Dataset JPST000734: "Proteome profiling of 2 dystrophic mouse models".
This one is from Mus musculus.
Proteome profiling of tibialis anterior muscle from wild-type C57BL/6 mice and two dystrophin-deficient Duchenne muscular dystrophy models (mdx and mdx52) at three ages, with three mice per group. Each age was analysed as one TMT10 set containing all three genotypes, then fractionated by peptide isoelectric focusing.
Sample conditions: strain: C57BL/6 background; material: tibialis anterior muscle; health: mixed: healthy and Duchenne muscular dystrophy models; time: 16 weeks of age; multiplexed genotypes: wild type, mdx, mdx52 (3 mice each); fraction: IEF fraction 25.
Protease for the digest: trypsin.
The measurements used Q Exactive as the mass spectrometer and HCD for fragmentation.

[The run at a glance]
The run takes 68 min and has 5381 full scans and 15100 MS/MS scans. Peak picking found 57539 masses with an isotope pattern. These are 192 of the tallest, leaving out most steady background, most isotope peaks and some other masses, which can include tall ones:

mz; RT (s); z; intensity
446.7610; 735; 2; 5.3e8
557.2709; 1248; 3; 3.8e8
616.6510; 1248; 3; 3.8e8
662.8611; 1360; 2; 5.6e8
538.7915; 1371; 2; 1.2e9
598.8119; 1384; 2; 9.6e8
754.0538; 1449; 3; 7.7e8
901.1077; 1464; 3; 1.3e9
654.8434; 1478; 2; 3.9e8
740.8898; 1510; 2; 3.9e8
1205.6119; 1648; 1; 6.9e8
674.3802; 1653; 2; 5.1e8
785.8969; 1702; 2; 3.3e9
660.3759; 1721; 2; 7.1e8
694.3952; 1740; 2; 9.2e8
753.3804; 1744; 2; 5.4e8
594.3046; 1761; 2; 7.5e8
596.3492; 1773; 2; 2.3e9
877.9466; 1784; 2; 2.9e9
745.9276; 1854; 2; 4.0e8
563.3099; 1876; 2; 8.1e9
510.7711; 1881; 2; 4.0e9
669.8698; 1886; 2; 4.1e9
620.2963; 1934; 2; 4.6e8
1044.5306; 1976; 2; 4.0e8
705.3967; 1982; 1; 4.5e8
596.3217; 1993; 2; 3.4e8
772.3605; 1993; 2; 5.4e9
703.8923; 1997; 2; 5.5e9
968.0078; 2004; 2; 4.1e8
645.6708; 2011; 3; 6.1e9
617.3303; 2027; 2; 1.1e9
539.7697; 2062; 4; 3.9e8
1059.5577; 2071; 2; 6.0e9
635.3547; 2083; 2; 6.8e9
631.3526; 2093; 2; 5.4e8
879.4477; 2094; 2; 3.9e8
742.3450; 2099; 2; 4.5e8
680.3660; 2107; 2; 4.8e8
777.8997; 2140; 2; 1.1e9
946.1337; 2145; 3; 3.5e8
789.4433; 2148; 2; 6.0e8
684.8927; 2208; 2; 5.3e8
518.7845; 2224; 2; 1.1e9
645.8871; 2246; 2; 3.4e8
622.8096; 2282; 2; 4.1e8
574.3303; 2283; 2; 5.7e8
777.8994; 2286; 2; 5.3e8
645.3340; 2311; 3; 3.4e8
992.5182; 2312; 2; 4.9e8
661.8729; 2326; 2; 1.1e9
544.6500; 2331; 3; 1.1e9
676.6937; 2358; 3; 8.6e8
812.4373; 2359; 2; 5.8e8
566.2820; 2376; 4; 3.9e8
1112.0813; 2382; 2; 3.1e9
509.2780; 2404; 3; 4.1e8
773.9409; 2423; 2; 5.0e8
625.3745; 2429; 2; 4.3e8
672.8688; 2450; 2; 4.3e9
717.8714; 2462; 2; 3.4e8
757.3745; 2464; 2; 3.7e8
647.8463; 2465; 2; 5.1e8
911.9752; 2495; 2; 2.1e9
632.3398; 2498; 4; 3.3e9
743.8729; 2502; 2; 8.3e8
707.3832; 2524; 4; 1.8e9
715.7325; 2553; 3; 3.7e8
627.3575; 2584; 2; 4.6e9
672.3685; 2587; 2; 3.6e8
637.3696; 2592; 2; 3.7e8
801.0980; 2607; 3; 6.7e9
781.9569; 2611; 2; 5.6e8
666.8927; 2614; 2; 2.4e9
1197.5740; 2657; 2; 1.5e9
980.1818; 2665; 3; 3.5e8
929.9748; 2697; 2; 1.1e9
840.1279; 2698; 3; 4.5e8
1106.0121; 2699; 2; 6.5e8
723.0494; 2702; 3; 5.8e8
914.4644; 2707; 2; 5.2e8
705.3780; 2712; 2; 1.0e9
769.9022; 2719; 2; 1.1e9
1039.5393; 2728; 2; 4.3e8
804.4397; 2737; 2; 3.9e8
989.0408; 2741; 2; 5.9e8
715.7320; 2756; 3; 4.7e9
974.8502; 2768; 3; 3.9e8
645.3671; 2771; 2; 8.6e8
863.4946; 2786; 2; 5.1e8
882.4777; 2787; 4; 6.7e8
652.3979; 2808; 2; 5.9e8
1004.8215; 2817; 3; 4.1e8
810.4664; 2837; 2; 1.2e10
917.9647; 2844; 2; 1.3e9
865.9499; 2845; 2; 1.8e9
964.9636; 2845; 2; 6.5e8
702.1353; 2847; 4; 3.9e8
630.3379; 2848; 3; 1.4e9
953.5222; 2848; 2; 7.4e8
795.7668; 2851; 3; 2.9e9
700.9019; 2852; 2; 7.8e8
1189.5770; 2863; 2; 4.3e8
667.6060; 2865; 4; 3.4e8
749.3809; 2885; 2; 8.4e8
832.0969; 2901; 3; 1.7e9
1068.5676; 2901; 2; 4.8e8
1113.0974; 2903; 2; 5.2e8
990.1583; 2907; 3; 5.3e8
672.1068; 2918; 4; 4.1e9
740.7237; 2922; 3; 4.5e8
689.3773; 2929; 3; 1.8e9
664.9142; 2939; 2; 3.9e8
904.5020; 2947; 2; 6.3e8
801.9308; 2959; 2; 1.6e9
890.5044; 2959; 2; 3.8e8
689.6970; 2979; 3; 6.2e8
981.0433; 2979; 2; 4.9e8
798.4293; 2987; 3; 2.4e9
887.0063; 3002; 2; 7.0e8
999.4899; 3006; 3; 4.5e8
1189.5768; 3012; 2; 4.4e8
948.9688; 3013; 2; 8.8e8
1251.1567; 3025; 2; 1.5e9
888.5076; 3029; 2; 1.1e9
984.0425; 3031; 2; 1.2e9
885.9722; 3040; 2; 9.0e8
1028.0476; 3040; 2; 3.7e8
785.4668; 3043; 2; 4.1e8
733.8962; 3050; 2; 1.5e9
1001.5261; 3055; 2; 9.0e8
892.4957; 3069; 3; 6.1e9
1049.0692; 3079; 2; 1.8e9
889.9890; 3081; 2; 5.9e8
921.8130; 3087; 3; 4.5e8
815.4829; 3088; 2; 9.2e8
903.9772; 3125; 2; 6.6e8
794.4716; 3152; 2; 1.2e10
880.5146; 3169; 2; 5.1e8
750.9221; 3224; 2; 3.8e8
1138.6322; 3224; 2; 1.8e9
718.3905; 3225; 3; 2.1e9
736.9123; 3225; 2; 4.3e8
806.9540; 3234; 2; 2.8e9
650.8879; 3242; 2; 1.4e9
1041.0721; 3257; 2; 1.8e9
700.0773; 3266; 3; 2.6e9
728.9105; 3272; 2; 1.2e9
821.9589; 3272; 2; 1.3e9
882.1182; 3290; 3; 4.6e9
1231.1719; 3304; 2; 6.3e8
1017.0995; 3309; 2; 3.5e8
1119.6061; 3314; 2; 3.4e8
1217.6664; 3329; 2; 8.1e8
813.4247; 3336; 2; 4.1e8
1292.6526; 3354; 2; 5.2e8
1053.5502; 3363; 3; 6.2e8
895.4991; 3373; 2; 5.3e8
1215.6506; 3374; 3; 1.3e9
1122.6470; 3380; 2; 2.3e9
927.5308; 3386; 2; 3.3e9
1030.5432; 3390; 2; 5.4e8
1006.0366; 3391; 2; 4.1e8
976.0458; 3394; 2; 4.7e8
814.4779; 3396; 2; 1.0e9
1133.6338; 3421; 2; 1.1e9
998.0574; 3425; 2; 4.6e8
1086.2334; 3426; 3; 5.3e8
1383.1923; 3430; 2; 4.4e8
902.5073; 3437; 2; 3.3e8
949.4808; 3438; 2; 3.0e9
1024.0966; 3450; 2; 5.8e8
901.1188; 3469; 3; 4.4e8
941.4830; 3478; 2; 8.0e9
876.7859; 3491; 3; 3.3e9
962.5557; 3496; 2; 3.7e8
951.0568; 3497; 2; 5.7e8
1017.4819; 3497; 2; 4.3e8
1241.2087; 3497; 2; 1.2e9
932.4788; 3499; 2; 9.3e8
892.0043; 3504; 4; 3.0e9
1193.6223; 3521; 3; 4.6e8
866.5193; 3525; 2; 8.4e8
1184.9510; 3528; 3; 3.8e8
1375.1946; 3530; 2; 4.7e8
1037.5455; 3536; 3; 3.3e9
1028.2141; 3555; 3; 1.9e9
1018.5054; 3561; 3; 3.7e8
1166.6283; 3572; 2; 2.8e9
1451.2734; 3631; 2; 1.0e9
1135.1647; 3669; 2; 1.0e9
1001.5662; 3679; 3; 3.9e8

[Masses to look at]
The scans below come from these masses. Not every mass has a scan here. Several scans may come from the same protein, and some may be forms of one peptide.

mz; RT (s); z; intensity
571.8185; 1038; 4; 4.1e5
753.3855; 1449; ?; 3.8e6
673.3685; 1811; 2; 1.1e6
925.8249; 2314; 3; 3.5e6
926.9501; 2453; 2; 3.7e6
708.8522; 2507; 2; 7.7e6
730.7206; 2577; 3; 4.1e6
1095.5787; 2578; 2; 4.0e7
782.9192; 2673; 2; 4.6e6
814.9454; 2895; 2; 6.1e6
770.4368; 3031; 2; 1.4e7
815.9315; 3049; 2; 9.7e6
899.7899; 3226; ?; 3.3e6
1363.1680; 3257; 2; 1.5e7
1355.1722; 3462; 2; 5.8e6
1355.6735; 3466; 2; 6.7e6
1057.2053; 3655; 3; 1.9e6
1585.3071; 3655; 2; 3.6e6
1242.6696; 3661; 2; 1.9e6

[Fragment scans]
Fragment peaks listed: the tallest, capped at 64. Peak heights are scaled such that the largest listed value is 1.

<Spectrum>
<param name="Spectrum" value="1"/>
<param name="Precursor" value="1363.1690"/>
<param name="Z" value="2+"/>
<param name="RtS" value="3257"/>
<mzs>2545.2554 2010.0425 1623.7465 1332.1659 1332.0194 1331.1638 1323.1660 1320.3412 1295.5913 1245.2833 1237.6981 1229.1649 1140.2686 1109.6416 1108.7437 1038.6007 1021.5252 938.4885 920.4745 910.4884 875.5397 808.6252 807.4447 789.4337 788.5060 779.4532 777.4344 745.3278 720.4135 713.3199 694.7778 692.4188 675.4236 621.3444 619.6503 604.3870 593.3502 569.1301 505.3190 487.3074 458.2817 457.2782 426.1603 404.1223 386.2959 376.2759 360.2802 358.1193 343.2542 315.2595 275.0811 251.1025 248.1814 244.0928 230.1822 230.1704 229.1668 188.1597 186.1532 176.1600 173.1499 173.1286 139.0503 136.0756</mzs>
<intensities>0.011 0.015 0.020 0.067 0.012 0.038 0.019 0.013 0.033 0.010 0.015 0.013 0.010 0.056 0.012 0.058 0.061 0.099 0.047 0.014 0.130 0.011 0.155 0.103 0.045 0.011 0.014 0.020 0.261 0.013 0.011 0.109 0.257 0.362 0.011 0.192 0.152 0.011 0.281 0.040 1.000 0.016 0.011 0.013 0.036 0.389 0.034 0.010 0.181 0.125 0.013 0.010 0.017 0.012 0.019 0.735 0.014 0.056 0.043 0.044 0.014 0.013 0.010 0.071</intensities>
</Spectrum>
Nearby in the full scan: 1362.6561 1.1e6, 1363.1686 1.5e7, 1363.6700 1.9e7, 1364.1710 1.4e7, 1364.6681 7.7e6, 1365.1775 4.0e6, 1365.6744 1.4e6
Peak annotations: 376.2759 -> y1 +K(tmt); 505.3190 -> y2 +E; 604.3870 -> y3 +V; 675.4236 -> y4 +A; 788.5060 -> y5 +I; 875.5397 -> y6 +S; 1038.6007 -> y7 +Y; 1109.6416 -> y8 +A; 1237.6981 -> y9 +Q; 343.2542 -> b1 +(tmt)-L; 458.2817 -> b2 +D; 621.3444 -> b3 +Y; 720.4135 -> b4 +V; 807.4447 -> b5 +S; 938.4885 -> b6 +M; 487.3074 -> y2-18; 789.4337 -> b5-18; 920.4745 -> b6-18; 1021.5252 -> b7-64; 1295.5913 -> b9-64; 315.2595 -> a1; 593.3502 -> a3; 692.4188 -> a4; 779.4532 -> a5; 910.4884 -> a6; 1331.1638 -> precursor-64(2+); 244.0928 -> internal-NE; 251.1025 -> internal-YS; 275.0811 -> internal-C(cam)N; 404.1223 -> internal-C(cam)NE; 136.0756 -> Y immonium; 230.1704 -> intact tag
Proposed sequence: (tmt)-LDYVSMM(ox)C(cam)NEQAYSIAVEK(tmt) [99%]
Protein: NADH dehydrogenase [ubiquinone] iron-sulfur protein 2, mitochondrial (Ndufs2, Q91WD5)

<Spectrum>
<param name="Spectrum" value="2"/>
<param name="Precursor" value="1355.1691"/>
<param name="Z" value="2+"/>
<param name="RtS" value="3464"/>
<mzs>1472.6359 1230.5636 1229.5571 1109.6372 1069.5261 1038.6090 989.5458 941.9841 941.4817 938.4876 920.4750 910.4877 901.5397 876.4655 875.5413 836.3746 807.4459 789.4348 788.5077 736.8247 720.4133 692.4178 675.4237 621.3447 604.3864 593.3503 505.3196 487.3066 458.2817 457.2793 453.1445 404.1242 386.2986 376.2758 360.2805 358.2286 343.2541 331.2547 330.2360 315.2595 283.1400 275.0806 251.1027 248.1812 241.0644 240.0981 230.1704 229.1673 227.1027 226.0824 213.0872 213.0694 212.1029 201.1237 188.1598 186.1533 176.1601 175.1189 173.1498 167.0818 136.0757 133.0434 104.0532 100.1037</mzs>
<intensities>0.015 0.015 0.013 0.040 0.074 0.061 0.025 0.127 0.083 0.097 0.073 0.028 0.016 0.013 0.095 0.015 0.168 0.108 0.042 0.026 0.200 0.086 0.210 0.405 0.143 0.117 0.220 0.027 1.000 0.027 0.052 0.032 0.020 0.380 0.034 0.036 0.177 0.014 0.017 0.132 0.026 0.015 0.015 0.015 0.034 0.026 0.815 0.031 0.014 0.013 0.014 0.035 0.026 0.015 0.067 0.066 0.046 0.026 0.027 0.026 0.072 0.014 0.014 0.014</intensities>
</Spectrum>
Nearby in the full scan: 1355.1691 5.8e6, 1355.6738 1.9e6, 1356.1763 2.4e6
Relative to scan 1, this peptide measures about 16.00 Da lighter. The peaks in common include that scan's y1, y2, y3, y4, y5, y6, y7 and y8.
Peak annotations: 376.2758 -> y1 +K(tmt); 505.3196 -> y2 +E; 604.3864 -> y3 +V; 675.4237 -> y4 +A; 788.5077 -> y5 +I; 875.5413 -> y6 +S; 1038.6090 -> y7 +Y; 1109.6372 -> y8 +A; 343.2541 -> b1 +(tmt)-L; 458.2817 -> b2 +D; 621.3447 -> b3 +Y; 720.4133 -> b4 +V; 807.4459 -> b5 +S; 938.4876 -> b6 +M; 1069.5261 -> b7 +M; 1229.5571 -> b8 +C(cam); 1472.6359 -> b10 +NE; 487.3066 -> y2-18; 789.4348 -> b5-18; 920.4750 -> b6-18; 315.2595 -> a1; 593.3503 -> a3; 692.4178 -> a4; 910.4877 -> a6; 201.1237 -> internal-SI; 251.1027 -> internal-YS; 275.0806 -> internal-C(cam)N; 404.1242 -> internal-C(cam)NE; 104.0532 -> M immonium; 133.0434 -> C(cam) immonium; 136.0757 -> Y immonium; 230.1704 -> intact tag; 1230.5636 -> b8 M+1
Proposed sequence: (tmt)-LDYVSMMC(cam)NEQAYSIAVEK(tmt) [99%]
Protein: NADH dehydrogenase [ubiquinone] iron-sulfur protein 2, mitochondrial (Ndufs2, Q91WD5)

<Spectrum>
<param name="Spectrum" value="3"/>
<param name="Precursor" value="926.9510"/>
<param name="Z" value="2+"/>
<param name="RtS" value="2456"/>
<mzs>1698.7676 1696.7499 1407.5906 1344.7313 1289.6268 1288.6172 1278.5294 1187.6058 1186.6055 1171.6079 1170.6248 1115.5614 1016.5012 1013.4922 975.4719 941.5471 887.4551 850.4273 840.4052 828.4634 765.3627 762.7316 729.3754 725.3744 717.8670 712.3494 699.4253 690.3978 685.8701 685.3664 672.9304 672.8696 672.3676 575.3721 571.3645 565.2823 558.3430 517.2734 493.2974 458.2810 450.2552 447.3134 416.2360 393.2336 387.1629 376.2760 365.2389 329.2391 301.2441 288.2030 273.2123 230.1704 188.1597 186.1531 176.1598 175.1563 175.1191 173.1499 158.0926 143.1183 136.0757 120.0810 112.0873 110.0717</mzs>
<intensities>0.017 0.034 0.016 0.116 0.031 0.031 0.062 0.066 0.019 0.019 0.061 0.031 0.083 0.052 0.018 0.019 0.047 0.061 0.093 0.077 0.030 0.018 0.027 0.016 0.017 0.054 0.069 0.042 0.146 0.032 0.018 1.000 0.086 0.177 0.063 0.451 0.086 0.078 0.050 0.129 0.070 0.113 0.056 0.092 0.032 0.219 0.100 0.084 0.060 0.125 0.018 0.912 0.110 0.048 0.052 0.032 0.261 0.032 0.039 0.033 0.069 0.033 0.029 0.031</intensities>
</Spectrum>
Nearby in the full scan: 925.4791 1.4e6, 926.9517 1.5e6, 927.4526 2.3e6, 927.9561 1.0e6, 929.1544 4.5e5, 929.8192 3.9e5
Peak annotations: 376.2760 -> y1 +K(tmt); 447.3134 -> y2 +A; 575.3721 -> y3 +Q; 690.3978 -> y4 +D; 850.4273 -> y5 +C(cam); 1013.4922 -> y6 +Y; 1288.6172 -> y8 +FQ; 393.2336 -> b1 +(tmt)-Y; 450.2552 -> b2 +G; 565.2823 -> b3 +D; 712.3494 -> b4 +F; 840.4052 -> b5 +Q; 1278.5294 -> b8 +YC(cam)D; 558.3430 -> y3-17; 365.2389 -> a1; 120.0810 -> F immonium; 136.0757 -> Y immonium; 230.1704 -> intact tag; 1289.6268 -> y8 M+1
Proposed sequence: (tmt)-YGDFQYC(cam)DQAK(tmt) [99%]
Protein: E3 ubiquitin-protein ligase UBR2 (Ubr2, Q6WKZ8)

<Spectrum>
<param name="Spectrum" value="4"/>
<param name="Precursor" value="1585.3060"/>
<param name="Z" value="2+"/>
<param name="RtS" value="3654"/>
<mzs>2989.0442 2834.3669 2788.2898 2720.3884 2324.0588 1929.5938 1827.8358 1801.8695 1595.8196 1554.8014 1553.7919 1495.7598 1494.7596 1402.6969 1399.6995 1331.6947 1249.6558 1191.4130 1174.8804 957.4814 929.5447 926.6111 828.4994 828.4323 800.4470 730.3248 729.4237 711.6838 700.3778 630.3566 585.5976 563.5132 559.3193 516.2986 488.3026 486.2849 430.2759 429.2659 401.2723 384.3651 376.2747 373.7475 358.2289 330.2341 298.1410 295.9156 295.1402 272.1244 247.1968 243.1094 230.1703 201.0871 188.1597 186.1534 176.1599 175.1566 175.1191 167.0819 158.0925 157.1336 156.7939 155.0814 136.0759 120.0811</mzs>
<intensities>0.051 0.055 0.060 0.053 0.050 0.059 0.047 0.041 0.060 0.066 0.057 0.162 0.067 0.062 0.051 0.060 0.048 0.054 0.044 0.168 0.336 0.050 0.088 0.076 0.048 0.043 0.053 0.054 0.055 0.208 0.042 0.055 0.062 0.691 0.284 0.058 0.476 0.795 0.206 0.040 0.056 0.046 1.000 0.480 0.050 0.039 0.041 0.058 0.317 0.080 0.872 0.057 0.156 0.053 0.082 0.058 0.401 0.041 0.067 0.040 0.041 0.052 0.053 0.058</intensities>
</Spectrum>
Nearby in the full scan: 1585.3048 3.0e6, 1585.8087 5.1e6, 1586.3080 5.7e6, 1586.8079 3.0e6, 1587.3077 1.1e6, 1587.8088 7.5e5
Peak annotations: 175.1191 -> y1 +R; 430.2759 -> y4 +AAL; 559.3193 -> y5 +E; 630.3566 -> y6 +A; 729.4237 -> y7 +V; 828.4994 -> y8 +V; 929.5447 -> y9 +T; 358.2289 -> b1 +(tmt)-Q; 429.2659 -> b2 +A; 516.2986 -> b3 +S; 700.3778 -> b5 +PS; 828.4323 -> b6 +Q; 957.4814 -> b7 +E; 1399.6995 -> b11; 158.0925 -> y1-17; 1331.6947 -> y13-64; 1494.7596 -> b12-18; 1495.7598 -> b12-17; 330.2341 -> a1; 401.2723 -> a2; 488.3026 -> a3; 800.4470 -> a6; 201.0871 -> internal-AE; 243.1094 -> internal-NQ; 272.1244 -> internal-SPS; 120.0811 -> F immonium; 136.0759 -> Y immonium; 230.1703 -> intact tag
Proposed sequence: (tmt)-QASPSQESINQLVYM(ox)GFDTVVAEAALR [99%]
Protein: NEDD8 ultimate buster 1 (Nub1, P54729)

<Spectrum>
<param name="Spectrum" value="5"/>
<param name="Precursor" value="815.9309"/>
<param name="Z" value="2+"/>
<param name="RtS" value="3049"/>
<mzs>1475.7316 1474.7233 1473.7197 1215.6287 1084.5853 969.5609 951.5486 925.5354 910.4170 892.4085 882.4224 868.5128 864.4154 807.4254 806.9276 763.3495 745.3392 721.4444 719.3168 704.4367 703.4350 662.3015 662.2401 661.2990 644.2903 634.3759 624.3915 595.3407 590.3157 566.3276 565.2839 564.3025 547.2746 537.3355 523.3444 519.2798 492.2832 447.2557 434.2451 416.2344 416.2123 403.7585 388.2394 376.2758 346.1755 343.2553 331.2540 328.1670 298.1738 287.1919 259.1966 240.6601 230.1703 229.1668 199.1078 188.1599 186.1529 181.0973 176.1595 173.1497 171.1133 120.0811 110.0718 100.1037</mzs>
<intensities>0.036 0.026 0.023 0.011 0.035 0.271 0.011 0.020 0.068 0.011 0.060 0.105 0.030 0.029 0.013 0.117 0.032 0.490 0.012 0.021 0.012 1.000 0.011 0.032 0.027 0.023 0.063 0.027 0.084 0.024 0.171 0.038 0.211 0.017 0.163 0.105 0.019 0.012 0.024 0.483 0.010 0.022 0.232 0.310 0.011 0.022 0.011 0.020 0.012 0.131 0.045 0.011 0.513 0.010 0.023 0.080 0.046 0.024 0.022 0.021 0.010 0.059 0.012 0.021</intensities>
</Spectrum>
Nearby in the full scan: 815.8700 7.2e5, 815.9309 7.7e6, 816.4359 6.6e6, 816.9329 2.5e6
Peak annotations: 376.2758 -> y1 +K(tmt); 523.3444 -> y2 +F; 624.3915 -> y3 +T; 721.4444 -> y4 +P; 868.5128 -> y5 +F; 969.5609 -> y6 +T; 1084.5853 -> y7 +D; 1215.6287 -> y8 +M; 287.1919 -> b1 +(tmt)-G; 416.2344 -> b2 +E; 547.2746 -> b3 +M; 662.3015 -> b4 +D; 763.3495 -> b5 +T; 910.4170 -> b6 +F; 703.4350 -> y4-18; 951.5486 -> y6-18; 644.2903 -> b4-18; 745.3392 -> b5-18; 892.4085 -> b6-18; 259.1966 -> a1; 388.2394 -> a2; 519.2798 -> a3; 882.4224 -> a6; 806.9276 -> precursor-18(2+); 807.4254 -> precursor-17(2+); 171.1133 -> internal-PT-28; 181.0973 -> internal-PT-18; 199.1078 -> internal-PT; 328.1670 -> internal-TFP-18; 346.1755 -> internal-TFP; 120.0811 -> F immonium; 230.1703 -> intact tag
Proposed sequence: (tmt)-GEMDTFPTFK(tmt) [99%]
Protein: ATP synthase peripheral stalk subunit F6, mitochondrial (Atp5pf, P97450)

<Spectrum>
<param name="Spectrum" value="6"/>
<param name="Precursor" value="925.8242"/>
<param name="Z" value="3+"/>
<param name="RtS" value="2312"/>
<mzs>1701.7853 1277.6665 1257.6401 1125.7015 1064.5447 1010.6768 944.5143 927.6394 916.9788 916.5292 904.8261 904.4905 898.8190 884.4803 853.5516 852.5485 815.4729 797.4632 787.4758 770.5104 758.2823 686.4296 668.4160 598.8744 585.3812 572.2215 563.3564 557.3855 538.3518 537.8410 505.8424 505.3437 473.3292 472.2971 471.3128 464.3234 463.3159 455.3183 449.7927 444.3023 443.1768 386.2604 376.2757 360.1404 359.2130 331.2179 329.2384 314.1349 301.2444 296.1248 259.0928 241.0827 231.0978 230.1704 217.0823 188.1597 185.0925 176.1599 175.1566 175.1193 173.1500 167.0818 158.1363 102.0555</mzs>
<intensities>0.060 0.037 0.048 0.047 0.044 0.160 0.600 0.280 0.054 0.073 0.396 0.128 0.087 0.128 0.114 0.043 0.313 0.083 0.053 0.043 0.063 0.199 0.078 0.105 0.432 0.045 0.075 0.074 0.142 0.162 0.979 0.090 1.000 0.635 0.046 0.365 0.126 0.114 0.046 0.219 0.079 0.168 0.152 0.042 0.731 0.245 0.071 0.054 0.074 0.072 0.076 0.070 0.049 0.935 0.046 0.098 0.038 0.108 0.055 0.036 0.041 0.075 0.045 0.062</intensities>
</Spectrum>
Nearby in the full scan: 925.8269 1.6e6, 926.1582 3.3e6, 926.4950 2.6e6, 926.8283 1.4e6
Peak annotations: 376.2757 -> y1 +K(tmt); 473.3292 -> y2 +P; 927.6394 -> y4 +PK(tmt); 464.3234 -> y4(2+); 537.8410 -> y5(2+) +M(ox); 359.2130 -> b1 +(tmt)-E; 472.2971 -> b2 +I; 585.3812 -> b3 +I; 686.4296 -> b4 +T; 815.4729 -> b5 +E; 944.5143 -> b6 +E; 1257.6401 -> b9 +PSE; 1701.7853 -> b13; 455.3183 -> y2-18; 1010.6768 -> y5-64; 505.8424 -> y5-64(2+); 1125.7015 -> y6-64; 668.4160 -> b4-18; 797.4632 -> b5-18; 331.2179 -> a1; 444.3023 -> a2; 557.3855 -> a3; 787.4758 -> a5; 904.4905 -> precursor-64(3+); 167.0818 -> internal-PS-18; 185.0925 -> internal-PS; 217.0823 -> internal-SE; 231.0978 -> internal-TE; 241.0827 -> internal-EE-18; 259.0928 -> internal-EE; 296.1248 -> internal-EPS-18; 314.1349 -> internal-EPS; 360.1404 -> internal-TEE; 443.1768 -> internal-EEPS; 572.2215 -> internal-PSEEE; 102.0555 -> E immonium; 230.1704 -> intact tag; 904.8261 -> precursor-64(3+) M+1
Proposed sequence: (tmt)-EIITEEPSEEEADM(ox)PK(tmt)PK(tmt) [99%]
Protein: Nucleolar RNA helicase 2 (Ddx21, Q9JIK5)

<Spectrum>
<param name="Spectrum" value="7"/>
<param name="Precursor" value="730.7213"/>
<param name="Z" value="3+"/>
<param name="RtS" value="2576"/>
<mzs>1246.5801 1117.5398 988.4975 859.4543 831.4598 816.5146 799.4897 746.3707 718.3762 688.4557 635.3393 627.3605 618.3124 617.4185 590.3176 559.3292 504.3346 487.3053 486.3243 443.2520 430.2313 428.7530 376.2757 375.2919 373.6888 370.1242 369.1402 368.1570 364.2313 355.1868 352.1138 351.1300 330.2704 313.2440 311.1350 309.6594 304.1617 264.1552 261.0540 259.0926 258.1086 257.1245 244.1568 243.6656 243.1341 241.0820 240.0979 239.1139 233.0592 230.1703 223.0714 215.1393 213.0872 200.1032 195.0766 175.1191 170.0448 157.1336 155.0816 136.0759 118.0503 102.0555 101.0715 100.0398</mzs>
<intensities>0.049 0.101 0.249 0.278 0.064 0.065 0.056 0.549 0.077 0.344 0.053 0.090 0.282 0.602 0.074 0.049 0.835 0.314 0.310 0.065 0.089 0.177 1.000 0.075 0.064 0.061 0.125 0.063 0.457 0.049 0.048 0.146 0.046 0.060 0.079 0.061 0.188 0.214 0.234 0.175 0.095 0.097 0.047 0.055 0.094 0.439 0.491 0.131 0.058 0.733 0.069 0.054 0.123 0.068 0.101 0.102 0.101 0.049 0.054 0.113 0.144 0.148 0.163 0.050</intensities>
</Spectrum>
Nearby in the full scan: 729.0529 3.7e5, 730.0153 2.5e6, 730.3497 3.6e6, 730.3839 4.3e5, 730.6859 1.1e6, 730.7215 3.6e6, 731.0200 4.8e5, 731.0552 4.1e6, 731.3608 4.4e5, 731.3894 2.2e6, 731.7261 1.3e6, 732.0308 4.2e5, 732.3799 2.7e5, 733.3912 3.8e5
Peak annotations: 376.2757 -> y1 +K(tmt); 504.3346 -> y2 +Q; 617.4185 -> y3 +L; 688.4557 -> y4 +A; 816.5146 -> y5 +Q; 618.3124 -> b2 +(tmt)-C(cam)K(succ); 309.6594 -> b2(2+); 746.3707 -> b3 +Q; 373.6888 -> b3(2+); 859.4543 -> b4 +L; 430.2313 -> b4(2+); 988.4975 -> b5 +E; 1117.5398 -> b6 +E; 1246.5801 -> b7 +E; 486.3243 -> y2-18; 487.3053 -> y2-17; 244.1568 -> y2-17(2+); 799.4897 -> y5-17; 590.3176 -> a2; 718.3762 -> a3; 831.4598 -> a4; 200.1032 -> internal-QA; 215.1393 -> internal-LE-28; 240.0979 -> internal-EQ-18; 241.0820 -> internal-EE-18; 243.1341 -> internal-LE; 257.1245 -> internal-QQ; 258.1086 -> internal-EQ; 259.0926 -> internal-EE; 101.0715 -> Q immonium; 102.0555 -> E immonium; 230.1703 -> intact tag
Proposed sequence: (tmt)-C(cam)K(succ)QLEEEQQALQK(tmt) [90%]
Protein: Tropomyosin beta chain (Tpm2, P58774)

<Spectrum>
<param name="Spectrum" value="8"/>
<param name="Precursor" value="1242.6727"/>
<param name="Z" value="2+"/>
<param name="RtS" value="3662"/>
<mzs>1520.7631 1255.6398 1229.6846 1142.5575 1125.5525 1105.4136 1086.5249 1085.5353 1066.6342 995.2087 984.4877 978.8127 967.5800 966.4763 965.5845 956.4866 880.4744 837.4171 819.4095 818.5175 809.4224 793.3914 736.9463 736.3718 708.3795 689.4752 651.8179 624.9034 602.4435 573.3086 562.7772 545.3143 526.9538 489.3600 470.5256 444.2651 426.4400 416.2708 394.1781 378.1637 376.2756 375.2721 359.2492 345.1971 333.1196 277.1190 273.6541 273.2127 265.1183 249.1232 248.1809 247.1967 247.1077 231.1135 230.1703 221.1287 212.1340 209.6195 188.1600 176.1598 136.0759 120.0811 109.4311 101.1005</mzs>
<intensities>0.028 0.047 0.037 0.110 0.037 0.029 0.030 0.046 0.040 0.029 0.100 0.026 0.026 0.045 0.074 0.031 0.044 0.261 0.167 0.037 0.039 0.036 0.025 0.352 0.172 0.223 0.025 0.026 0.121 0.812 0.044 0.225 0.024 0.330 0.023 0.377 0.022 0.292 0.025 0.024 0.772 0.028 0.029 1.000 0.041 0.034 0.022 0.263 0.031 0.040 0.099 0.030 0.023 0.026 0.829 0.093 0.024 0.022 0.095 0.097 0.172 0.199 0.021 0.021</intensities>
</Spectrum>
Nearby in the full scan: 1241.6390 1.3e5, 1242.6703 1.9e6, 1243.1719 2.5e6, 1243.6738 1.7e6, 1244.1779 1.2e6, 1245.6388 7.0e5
Peak annotations: 376.2756 -> y1 +K(tmt); 489.3600 -> y2 +I; 602.4435 -> y3 +L; 689.4752 -> y4 +S; 818.5175 -> y5 +E; 965.5845 -> y6 +F; 1066.6342 -> y7 +T; 345.1971 -> b1 +(tmt)-D; 444.2651 -> b2 +V; 573.3086 -> b3 +E; 736.3718 -> b4 +Y; 837.4171 -> b5 +T; 984.4877 -> b6 +F; 1085.5353 -> b7 +T; 1142.5575 -> b8 +G; 1255.6398 -> b9 +I; 359.2492 -> y1-17; 819.4095 -> b5-18; 966.4763 -> b6-18; 416.2708 -> a2; 545.3143 -> a3; 708.3795 -> a4; 809.4224 -> a5; 956.4866 -> a6; 221.1287 -> internal-TF-28; 231.1135 -> internal-TF-18; 247.1077 -> internal-YT-18; 249.1232 -> internal-TF; 265.1183 -> internal-YT; 277.1190 -> internal-FE; 378.1637 -> internal-TFE; 120.0811 -> F immonium; 136.0759 -> Y immonium; 230.1703 -> intact tag
Proposed sequence: (tmt)-DVEYTFTGIYTFESLIK(tmt) [99%]
Protein: Sodium channel protein type 4 subunit alpha (Scn4a, Q9ER60)

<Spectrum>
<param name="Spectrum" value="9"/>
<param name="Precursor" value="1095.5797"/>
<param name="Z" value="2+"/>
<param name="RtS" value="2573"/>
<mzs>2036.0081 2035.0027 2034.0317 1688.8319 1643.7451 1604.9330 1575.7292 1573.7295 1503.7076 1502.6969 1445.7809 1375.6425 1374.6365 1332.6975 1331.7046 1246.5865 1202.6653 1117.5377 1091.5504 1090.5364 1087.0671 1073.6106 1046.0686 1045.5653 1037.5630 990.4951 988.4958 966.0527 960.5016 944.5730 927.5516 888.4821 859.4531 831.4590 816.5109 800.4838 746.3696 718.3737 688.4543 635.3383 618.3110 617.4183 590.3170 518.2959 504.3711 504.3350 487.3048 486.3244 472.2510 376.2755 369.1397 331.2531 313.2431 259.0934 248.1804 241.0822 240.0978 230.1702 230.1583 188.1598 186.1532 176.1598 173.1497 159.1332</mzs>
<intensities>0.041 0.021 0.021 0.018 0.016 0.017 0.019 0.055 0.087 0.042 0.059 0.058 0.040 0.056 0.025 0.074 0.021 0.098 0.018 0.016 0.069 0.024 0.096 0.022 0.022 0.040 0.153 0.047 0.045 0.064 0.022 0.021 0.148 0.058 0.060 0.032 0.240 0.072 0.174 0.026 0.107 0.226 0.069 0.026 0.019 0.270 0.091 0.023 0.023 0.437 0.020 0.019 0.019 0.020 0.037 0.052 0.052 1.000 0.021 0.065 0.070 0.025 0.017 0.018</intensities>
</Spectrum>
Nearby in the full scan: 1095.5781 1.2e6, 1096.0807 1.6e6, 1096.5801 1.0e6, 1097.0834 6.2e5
Same neutral mass as scan 7, at another charge and at about the same time. Shared peaks include scan 7's b5, b6, b7, y1, y2, y3, y4 and y5.
Peak annotations: 376.2755 -> y1 +K(tmt); 504.3350 -> y2 +Q; 617.4183 -> y3 +L; 688.4543 -> y4 +A; 816.5109 -> y5 +Q; 944.5730 -> y6 +Q; 1073.6106 -> y7 +E; 1202.6653 -> y8 +E; 1331.7046 -> y9 +E; 618.3110 -> b2 +(tmt)-C(cam)K(succ); 746.3696 -> b3 +Q; 859.4531 -> b4 +L; 988.4958 -> b5 +E; 1117.5377 -> b6 +E; 1246.5865 -> b7 +E; 1374.6365 -> b8 +Q; 1502.6969 -> b9 +Q; 1573.7295 -> b10 +A; 486.3244 -> y2-18; 487.3048 -> y2-17; 927.5516 -> y6-17; 590.3170 -> a2; 718.3737 -> a3; 831.4590 -> a4; 960.5016 -> a5; 1087.0671 -> precursor-17(2+); 241.0822 -> internal-EE-18; 259.0934 -> internal-EE; 230.1702 -> intact tag; 1375.6425 -> b8 M+1
Proposed sequence: (tmt)-C(cam)K(succ)QLEEEQQALQK(tmt) [90%]
Protein: Tropomyosin beta chain (Tpm2, P58774)

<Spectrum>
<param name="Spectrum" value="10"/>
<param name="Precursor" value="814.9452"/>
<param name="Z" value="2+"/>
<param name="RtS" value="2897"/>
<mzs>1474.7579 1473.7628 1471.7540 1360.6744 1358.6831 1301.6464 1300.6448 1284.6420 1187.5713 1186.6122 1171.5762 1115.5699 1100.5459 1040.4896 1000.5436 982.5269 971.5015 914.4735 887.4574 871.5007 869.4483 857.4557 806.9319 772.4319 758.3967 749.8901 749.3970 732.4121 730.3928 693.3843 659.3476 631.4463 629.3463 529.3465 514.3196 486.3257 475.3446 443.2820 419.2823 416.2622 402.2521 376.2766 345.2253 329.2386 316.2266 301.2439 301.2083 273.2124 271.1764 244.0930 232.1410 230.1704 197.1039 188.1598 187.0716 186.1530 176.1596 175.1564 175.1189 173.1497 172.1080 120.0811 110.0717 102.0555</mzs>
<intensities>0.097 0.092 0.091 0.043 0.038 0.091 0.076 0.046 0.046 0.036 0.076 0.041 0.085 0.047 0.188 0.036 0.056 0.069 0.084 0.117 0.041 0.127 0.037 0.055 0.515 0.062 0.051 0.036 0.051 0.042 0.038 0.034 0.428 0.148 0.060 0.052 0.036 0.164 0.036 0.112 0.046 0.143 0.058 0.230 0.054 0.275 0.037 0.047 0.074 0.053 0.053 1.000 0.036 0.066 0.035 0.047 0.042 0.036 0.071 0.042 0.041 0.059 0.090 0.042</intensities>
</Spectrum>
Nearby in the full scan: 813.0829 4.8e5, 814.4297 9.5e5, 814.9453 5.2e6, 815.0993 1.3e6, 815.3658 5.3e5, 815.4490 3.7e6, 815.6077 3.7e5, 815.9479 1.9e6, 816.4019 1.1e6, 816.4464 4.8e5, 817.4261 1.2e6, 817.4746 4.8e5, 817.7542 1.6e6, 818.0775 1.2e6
Peak annotations: 345.2253 -> y3 +GRL; 529.3465 -> y5 +AL; 772.4319 -> y8 +GGE; 871.5007 -> y9 +V; 1000.5436 -> y10 +E; 1115.5699 -> y11 +D; 1186.6122 -> y12 +A; 1300.6448 -> y13 +N; 329.2386 -> b1 +(tmt)-V; 443.2820 -> b2 +N; 514.3196 -> b3 +A; 629.3463 -> b4 +D; 857.4557 -> b6 +EV; 914.4735 -> b7 +G; 971.5015 -> b8 +G; 1100.5459 -> b9 +E; 1171.5762 -> b10 +A; 749.3970 -> b13(2+) +LGR; 271.1764 -> y2-17; 982.5269 -> y10-18; 301.2439 -> a1; 486.3257 -> a3; 187.0716 -> internal-AD; 244.0930 -> internal-GGE; 102.0555 -> E immonium; 230.1704 -> intact tag; 1301.6464 -> y13 M+1
Proposed sequence: (tmt)-VNADEVGGEALGRL [99%]
Protein: Beta-globin (Hbbt1, A8DUK2)

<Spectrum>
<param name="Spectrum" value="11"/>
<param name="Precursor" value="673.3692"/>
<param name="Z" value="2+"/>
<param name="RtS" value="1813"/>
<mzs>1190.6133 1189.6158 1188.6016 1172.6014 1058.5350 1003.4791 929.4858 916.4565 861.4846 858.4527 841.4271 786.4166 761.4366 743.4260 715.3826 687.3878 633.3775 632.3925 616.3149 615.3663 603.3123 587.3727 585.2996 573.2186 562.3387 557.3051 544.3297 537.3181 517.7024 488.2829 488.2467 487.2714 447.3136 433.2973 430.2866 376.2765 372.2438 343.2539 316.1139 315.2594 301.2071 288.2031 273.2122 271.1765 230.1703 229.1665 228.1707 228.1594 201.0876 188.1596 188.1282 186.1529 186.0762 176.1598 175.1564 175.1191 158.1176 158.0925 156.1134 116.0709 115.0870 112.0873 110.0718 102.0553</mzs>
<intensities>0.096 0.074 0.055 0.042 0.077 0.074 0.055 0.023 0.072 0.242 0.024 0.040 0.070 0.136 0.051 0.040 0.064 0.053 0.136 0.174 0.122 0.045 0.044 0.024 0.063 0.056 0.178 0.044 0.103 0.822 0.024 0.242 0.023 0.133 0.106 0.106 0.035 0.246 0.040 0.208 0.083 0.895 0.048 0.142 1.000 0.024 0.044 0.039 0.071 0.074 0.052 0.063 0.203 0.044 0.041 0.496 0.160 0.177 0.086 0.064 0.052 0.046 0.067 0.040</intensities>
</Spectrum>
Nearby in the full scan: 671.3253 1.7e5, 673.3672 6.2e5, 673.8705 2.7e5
Peak annotations: 175.1191 -> y1 +R; 288.2031 -> y2 +L; 488.2829 -> y4 +AE; 603.3123 -> y5 +N(deam); 916.4565 -> y8 +NAQ; 1003.4791 -> y9 +S; 343.2539 -> b1 +(tmt)-I; 430.2866 -> b2 +S; 544.3297 -> b3 +N; 615.3663 -> b4 +A; 743.4260 -> b5 +Q; 858.4527 -> b6 +N(deam); 929.4858 -> b7 +A; 1058.5350 -> b8 +E; 158.0925 -> y1-17; 271.1765 -> y2-17; 585.2996 -> y5-18; 841.4271 -> b6-17; 315.2594 -> a1; 587.3727 -> a4; 201.0876 -> internal-AE; 316.1139 -> internal-N(deam)AE; 102.0553 -> E immonium; 112.0873 -> R-17 immonium; 230.1703 -> intact tag
Proposed sequence: (tmt)-ISNAQN(deam)AELR [99%]
Protein: Aminopeptidase B (Rnpep, Q8VCT3)

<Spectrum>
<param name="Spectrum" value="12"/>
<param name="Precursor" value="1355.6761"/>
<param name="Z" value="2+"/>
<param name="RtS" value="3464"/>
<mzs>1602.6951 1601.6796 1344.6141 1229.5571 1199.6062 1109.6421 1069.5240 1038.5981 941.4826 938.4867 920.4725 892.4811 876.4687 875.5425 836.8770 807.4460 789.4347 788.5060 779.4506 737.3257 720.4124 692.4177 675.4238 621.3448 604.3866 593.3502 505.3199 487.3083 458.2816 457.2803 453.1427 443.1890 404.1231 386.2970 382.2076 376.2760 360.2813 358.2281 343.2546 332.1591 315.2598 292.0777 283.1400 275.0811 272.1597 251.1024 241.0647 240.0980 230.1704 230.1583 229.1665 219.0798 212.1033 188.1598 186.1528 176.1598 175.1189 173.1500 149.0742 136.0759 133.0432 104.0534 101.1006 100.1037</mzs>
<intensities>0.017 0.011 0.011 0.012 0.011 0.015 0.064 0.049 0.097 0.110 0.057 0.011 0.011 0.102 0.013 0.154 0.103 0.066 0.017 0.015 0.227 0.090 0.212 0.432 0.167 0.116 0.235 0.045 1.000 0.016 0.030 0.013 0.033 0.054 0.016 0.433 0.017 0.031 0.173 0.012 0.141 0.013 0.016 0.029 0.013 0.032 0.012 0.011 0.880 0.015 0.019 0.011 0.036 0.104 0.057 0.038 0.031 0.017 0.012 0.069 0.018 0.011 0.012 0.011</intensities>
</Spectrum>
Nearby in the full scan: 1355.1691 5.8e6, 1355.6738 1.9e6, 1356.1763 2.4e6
Peak annotations: 376.2760 -> y1 +K(tmt); 505.3199 -> y2 +E; 604.3866 -> y3 +V; 675.4238 -> y4 +A; 788.5060 -> y5 +I; 875.5425 -> y6 +S; 1038.5981 -> y7 +Y; 1109.6421 -> y8 +A; 343.2546 -> b1 +(tmt)-L; 458.2816 -> b2 +D; 621.3448 -> b3 +Y; 720.4124 -> b4 +V; 807.4460 -> b5 +S; 938.4867 -> b6 +M; 1069.5240 -> b7 +M; 1229.5571 -> b8 +C(cam); 487.3083 -> y2-18; 789.4347 -> b5-18; 920.4725 -> b6-18; 315.2598 -> a1; 593.3502 -> a3; 692.4177 -> a4; 779.4506 -> a5; 219.0798 -> internal-SM; 251.1024 -> internal-YS; 272.1597 -> internal-SIA; 275.0811 -> internal-C(cam)N; 292.0777 -> internal-MC(cam); 404.1231 -> internal-C(cam)NE; 443.1890 -> internal-NEQA; 104.0534 -> M immonium; 133.0432 -> C(cam) immonium; 136.0759 -> Y immonium; 230.1704 -> intact tag
Proposed sequence: (tmt)-LDYVSMMC(cam)NEQAYSIAVEK(tmt) with an M+1 precursor [95%]
Protein: NADH dehydrogenase [ubiquinone] iron-sulfur protein 2, mitochondrial (Ndufs2, Q91WD5)

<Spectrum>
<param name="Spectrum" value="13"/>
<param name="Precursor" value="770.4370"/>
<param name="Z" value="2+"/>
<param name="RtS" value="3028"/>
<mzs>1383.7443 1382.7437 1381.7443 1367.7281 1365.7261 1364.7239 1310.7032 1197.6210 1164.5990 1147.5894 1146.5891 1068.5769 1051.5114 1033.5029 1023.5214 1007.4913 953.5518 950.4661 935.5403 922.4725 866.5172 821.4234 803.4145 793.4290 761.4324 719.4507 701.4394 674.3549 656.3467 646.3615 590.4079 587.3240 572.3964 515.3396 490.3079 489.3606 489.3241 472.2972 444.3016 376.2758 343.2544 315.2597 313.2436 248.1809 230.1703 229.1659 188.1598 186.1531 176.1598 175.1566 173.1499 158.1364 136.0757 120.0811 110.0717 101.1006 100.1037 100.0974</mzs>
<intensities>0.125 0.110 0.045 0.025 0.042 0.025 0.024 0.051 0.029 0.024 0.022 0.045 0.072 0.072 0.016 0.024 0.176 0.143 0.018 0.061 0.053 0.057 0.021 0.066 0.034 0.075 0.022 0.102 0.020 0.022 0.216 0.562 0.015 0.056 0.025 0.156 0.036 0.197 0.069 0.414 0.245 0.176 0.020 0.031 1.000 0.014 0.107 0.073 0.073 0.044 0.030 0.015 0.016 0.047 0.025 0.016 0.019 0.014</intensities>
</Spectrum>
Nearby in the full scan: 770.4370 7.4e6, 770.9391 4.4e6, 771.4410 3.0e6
Peak annotations: 376.2758 -> y1 +K(tmt); 489.3606 -> y2 +L; 590.4079 -> y3 +T; 719.4507 -> y4 +E; 866.5172 -> y5 +F; 953.5518 -> y6 +S; 1068.5769 -> y7 +D; 1197.6210 -> y8 +E; 343.2544 -> b1 +(tmt)-L; 472.2972 -> b2 +E; 587.3240 -> b3 +D; 674.3549 -> b4 +S; 821.4234 -> b5 +F; 950.4661 -> b6 +E; 1051.5114 -> b7 +T; 1164.5990 -> b8 +L; 572.3964 -> y3-18; 701.4394 -> y4-18; 935.5403 -> y6-18; 656.3467 -> b4-18; 803.4145 -> b5-18; 1033.5029 -> b7-18; 1146.5891 -> b8-18; 315.2597 -> a1; 444.3016 -> a2; 646.3615 -> a4; 793.4290 -> a5; 922.4725 -> a6; 1023.5214 -> a7; 761.4324 -> precursor-18(2+); 120.0811 -> F immonium; 230.1703 -> intact tag; 1147.5894 -> b8-18 M+1
Proposed sequence: (tmt)-LEDSFETLK(tmt) [99%]
Protein: Transmembrane and coiled-coil domains protein 1 (Tmcc1, Q69ZZ6)

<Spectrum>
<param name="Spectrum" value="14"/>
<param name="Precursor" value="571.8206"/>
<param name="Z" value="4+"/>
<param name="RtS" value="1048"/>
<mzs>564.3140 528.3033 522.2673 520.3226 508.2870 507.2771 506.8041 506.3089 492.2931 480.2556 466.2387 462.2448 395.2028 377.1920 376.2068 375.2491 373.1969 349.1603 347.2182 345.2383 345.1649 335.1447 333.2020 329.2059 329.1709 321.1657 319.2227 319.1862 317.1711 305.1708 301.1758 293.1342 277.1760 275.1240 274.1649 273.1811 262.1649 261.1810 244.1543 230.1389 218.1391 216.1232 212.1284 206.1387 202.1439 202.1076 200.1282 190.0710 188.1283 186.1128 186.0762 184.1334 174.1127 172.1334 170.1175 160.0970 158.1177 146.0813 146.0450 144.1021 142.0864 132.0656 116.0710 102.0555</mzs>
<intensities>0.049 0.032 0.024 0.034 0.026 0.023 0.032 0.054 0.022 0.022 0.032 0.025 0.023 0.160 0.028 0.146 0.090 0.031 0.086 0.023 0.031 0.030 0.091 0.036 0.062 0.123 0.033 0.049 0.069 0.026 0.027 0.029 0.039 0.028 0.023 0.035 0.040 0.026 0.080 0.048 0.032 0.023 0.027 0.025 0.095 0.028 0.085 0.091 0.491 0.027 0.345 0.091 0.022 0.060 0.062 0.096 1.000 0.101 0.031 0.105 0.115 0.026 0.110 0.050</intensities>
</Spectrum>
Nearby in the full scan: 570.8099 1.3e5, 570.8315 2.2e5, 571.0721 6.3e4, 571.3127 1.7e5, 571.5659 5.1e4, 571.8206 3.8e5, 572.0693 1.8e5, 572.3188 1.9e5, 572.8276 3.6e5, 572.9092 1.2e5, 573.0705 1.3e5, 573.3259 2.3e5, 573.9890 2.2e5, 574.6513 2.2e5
Peak annotations: no ion series assigned
Proposed sequence: unassigned

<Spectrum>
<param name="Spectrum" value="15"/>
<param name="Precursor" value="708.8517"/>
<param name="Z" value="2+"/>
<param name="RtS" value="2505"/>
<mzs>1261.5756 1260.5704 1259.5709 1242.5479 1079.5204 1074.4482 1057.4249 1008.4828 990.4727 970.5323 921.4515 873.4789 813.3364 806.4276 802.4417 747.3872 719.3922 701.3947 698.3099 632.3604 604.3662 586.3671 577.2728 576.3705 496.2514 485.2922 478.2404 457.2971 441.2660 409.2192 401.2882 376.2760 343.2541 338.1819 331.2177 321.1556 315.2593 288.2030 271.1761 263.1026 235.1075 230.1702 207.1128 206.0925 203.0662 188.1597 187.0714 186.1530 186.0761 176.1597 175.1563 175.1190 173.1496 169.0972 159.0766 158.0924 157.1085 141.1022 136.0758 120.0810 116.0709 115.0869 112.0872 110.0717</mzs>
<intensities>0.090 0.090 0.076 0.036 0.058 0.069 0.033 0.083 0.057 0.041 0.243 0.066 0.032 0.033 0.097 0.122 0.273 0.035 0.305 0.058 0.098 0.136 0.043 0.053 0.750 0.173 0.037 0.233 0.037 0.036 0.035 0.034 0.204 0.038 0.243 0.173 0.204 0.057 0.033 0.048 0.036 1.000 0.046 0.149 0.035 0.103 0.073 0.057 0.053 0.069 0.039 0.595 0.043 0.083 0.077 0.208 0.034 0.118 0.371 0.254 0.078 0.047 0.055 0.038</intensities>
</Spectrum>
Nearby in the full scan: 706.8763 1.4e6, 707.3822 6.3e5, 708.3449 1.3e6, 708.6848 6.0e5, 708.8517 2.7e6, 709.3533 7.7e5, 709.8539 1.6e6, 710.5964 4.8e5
Peak annotations: 175.1190 -> y1 +R; 338.1819 -> y2 +Y; 409.2192 -> y3 +A; 496.2514 -> y4 +S; 698.3099 -> y6 +SN(deam); 813.3364 -> y7 +D; 1074.4482 -> y9 +NF; 343.2541 -> b1 +(tmt)-I; 457.2971 -> b2 +N; 604.3662 -> b3 +F; 719.3922 -> b4 +D; 806.4276 -> b5 +S; 921.4515 -> b6 +N(deam); 1008.4828 -> b7 +S; 1079.5204 -> b8 +A; 157.1085 -> y1-18; 158.0924 -> y1-17; 321.1556 -> y2-17; 478.2404 -> y4-18; 1057.4249 -> y9-17; 990.4727 -> b7-18; 315.2593 -> a1; 576.3705 -> a3; 159.0766 -> internal-SA; 203.0662 -> internal-DS; 207.1128 -> internal-AY-28; 235.1075 -> internal-AY; 263.1026 -> internal-FD; 112.0872 -> R-17 immonium; 120.0810 -> F immonium; 136.0758 -> Y immonium; 230.1702 -> intact tag
Proposed sequence: (tmt)-INFDSN(deam)SAYR [99%]
Protein: Succinate--CoA ligase [ADP-forming] subunit beta, mitochondrial (Sucla2, Q9Z2I9)

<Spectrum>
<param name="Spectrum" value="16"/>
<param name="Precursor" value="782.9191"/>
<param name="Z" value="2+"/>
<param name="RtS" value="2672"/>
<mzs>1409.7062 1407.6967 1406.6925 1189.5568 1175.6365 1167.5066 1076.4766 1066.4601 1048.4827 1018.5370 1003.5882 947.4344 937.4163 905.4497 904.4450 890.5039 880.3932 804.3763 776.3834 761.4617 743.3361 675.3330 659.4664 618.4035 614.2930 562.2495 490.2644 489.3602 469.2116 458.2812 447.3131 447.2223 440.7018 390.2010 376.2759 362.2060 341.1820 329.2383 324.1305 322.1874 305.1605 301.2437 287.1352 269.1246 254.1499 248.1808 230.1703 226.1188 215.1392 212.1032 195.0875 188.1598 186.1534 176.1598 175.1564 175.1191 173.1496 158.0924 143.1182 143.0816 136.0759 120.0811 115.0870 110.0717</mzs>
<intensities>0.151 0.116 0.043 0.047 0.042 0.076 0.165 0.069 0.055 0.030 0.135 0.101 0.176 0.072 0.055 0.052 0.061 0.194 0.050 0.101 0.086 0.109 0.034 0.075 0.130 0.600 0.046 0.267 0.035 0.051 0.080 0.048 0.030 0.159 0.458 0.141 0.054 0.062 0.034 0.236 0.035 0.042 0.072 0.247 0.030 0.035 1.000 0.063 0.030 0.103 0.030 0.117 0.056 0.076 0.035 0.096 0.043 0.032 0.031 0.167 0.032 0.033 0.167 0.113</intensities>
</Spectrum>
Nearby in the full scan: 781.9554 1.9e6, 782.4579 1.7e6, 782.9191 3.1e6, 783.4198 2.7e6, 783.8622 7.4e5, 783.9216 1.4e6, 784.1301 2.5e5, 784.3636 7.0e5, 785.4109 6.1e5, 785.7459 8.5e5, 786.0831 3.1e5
Peak annotations: 376.2759 -> y1 +K(tmt); 489.3602 -> y2 +L; 618.4035 -> y3 +E; 761.4617 -> y4 +E(me); 890.5039 -> y5 +E; 1003.5882 -> y6 +L; 1175.6365 -> y8 +GD; 390.2010 -> b1 +(tmt)-C(cam); 447.2223 -> b2 +G; 562.2495 -> b3 +D; 675.3330 -> b4 +L; 804.3763 -> b5 +E; 947.4344 -> b6 +E(me); 1076.4766 -> b7 +E; 1189.5568 -> b8 +L; 362.2060 -> a1; 776.3834 -> a5; 1048.4827 -> a7; 230.1703 -> intact tag
Proposed sequence: (tmt)-C(cam)GDLEE(me)ELK(tmt) [90%]
Protein: Tropomyosin beta chain (Tpm2, P58774) (or a close relative)

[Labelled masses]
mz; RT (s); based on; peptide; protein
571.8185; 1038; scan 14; not assigned; -
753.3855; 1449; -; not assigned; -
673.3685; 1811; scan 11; (tmt)-ISNAQN(deam)AELR; Rnpep
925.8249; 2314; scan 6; (tmt)-EIITEEPSEEEADM(ox)PK(tmt)PK(tmt); Ddx21
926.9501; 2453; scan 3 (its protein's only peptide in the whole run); (tmt)-YGDFQYC(cam)DQAK(tmt); Ubr2 (rests on one peptide)
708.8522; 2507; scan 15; (tmt)-INFDSN(deam)SAYR; Sucla2
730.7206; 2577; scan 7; (tmt)-C(cam)K(succ)QLEEEQQALQK(tmt); Tpm2
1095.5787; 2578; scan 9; (tmt)-C(cam)K(succ)QLEEEQQALQK(tmt); Tpm2
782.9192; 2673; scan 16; (tmt)-C(cam)GDLEE(me)ELK(tmt); Tpm2 (or a close relative)
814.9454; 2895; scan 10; (tmt)-VNADEVGGEALGRL; Hbbt1
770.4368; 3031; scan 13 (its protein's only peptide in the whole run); (tmt)-LEDSFETLK(tmt); Tmcc1 (rests on one peptide)
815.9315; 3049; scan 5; (tmt)-GEMDTFPTFK(tmt); Atp5pf
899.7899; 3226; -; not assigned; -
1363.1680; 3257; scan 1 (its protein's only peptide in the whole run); (tmt)-LDYVSMM(ox)C(cam)NEQAYSIAVEK(tmt); Ndufs2 (rests on one peptide)
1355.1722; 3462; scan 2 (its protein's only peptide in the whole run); (tmt)-LDYVSMMC(cam)NEQAYSIAVEK(tmt); Ndufs2 (rests on one peptide)
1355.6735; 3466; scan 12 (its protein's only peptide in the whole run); (tmt)-LDYVSMMC(cam)NEQAYSIAVEK(tmt) with an M+1 precursor; Ndufs2 (rests on one peptide)
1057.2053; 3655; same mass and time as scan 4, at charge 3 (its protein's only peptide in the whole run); (tmt)-QASPSQESINQLVYM(ox)GFDTVVAEAALR; Nub1 (rests on one peptide)
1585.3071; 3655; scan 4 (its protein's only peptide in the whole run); (tmt)-QASPSQESINQLVYM(ox)GFDTVVAEAALR; Nub1 (rests on one peptide)
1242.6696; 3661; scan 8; (tmt)-DVEYTFTGIYTFESLIK(tmt); Scn4a

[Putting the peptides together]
- Scans 7, 9 and 16: 2 peptides of Tropomyosin beta chain (Tpm2, P58774). These scans cover residues 36-48 and 190-198 of its 284 residues. 1 of the peptides could also come from a close relative.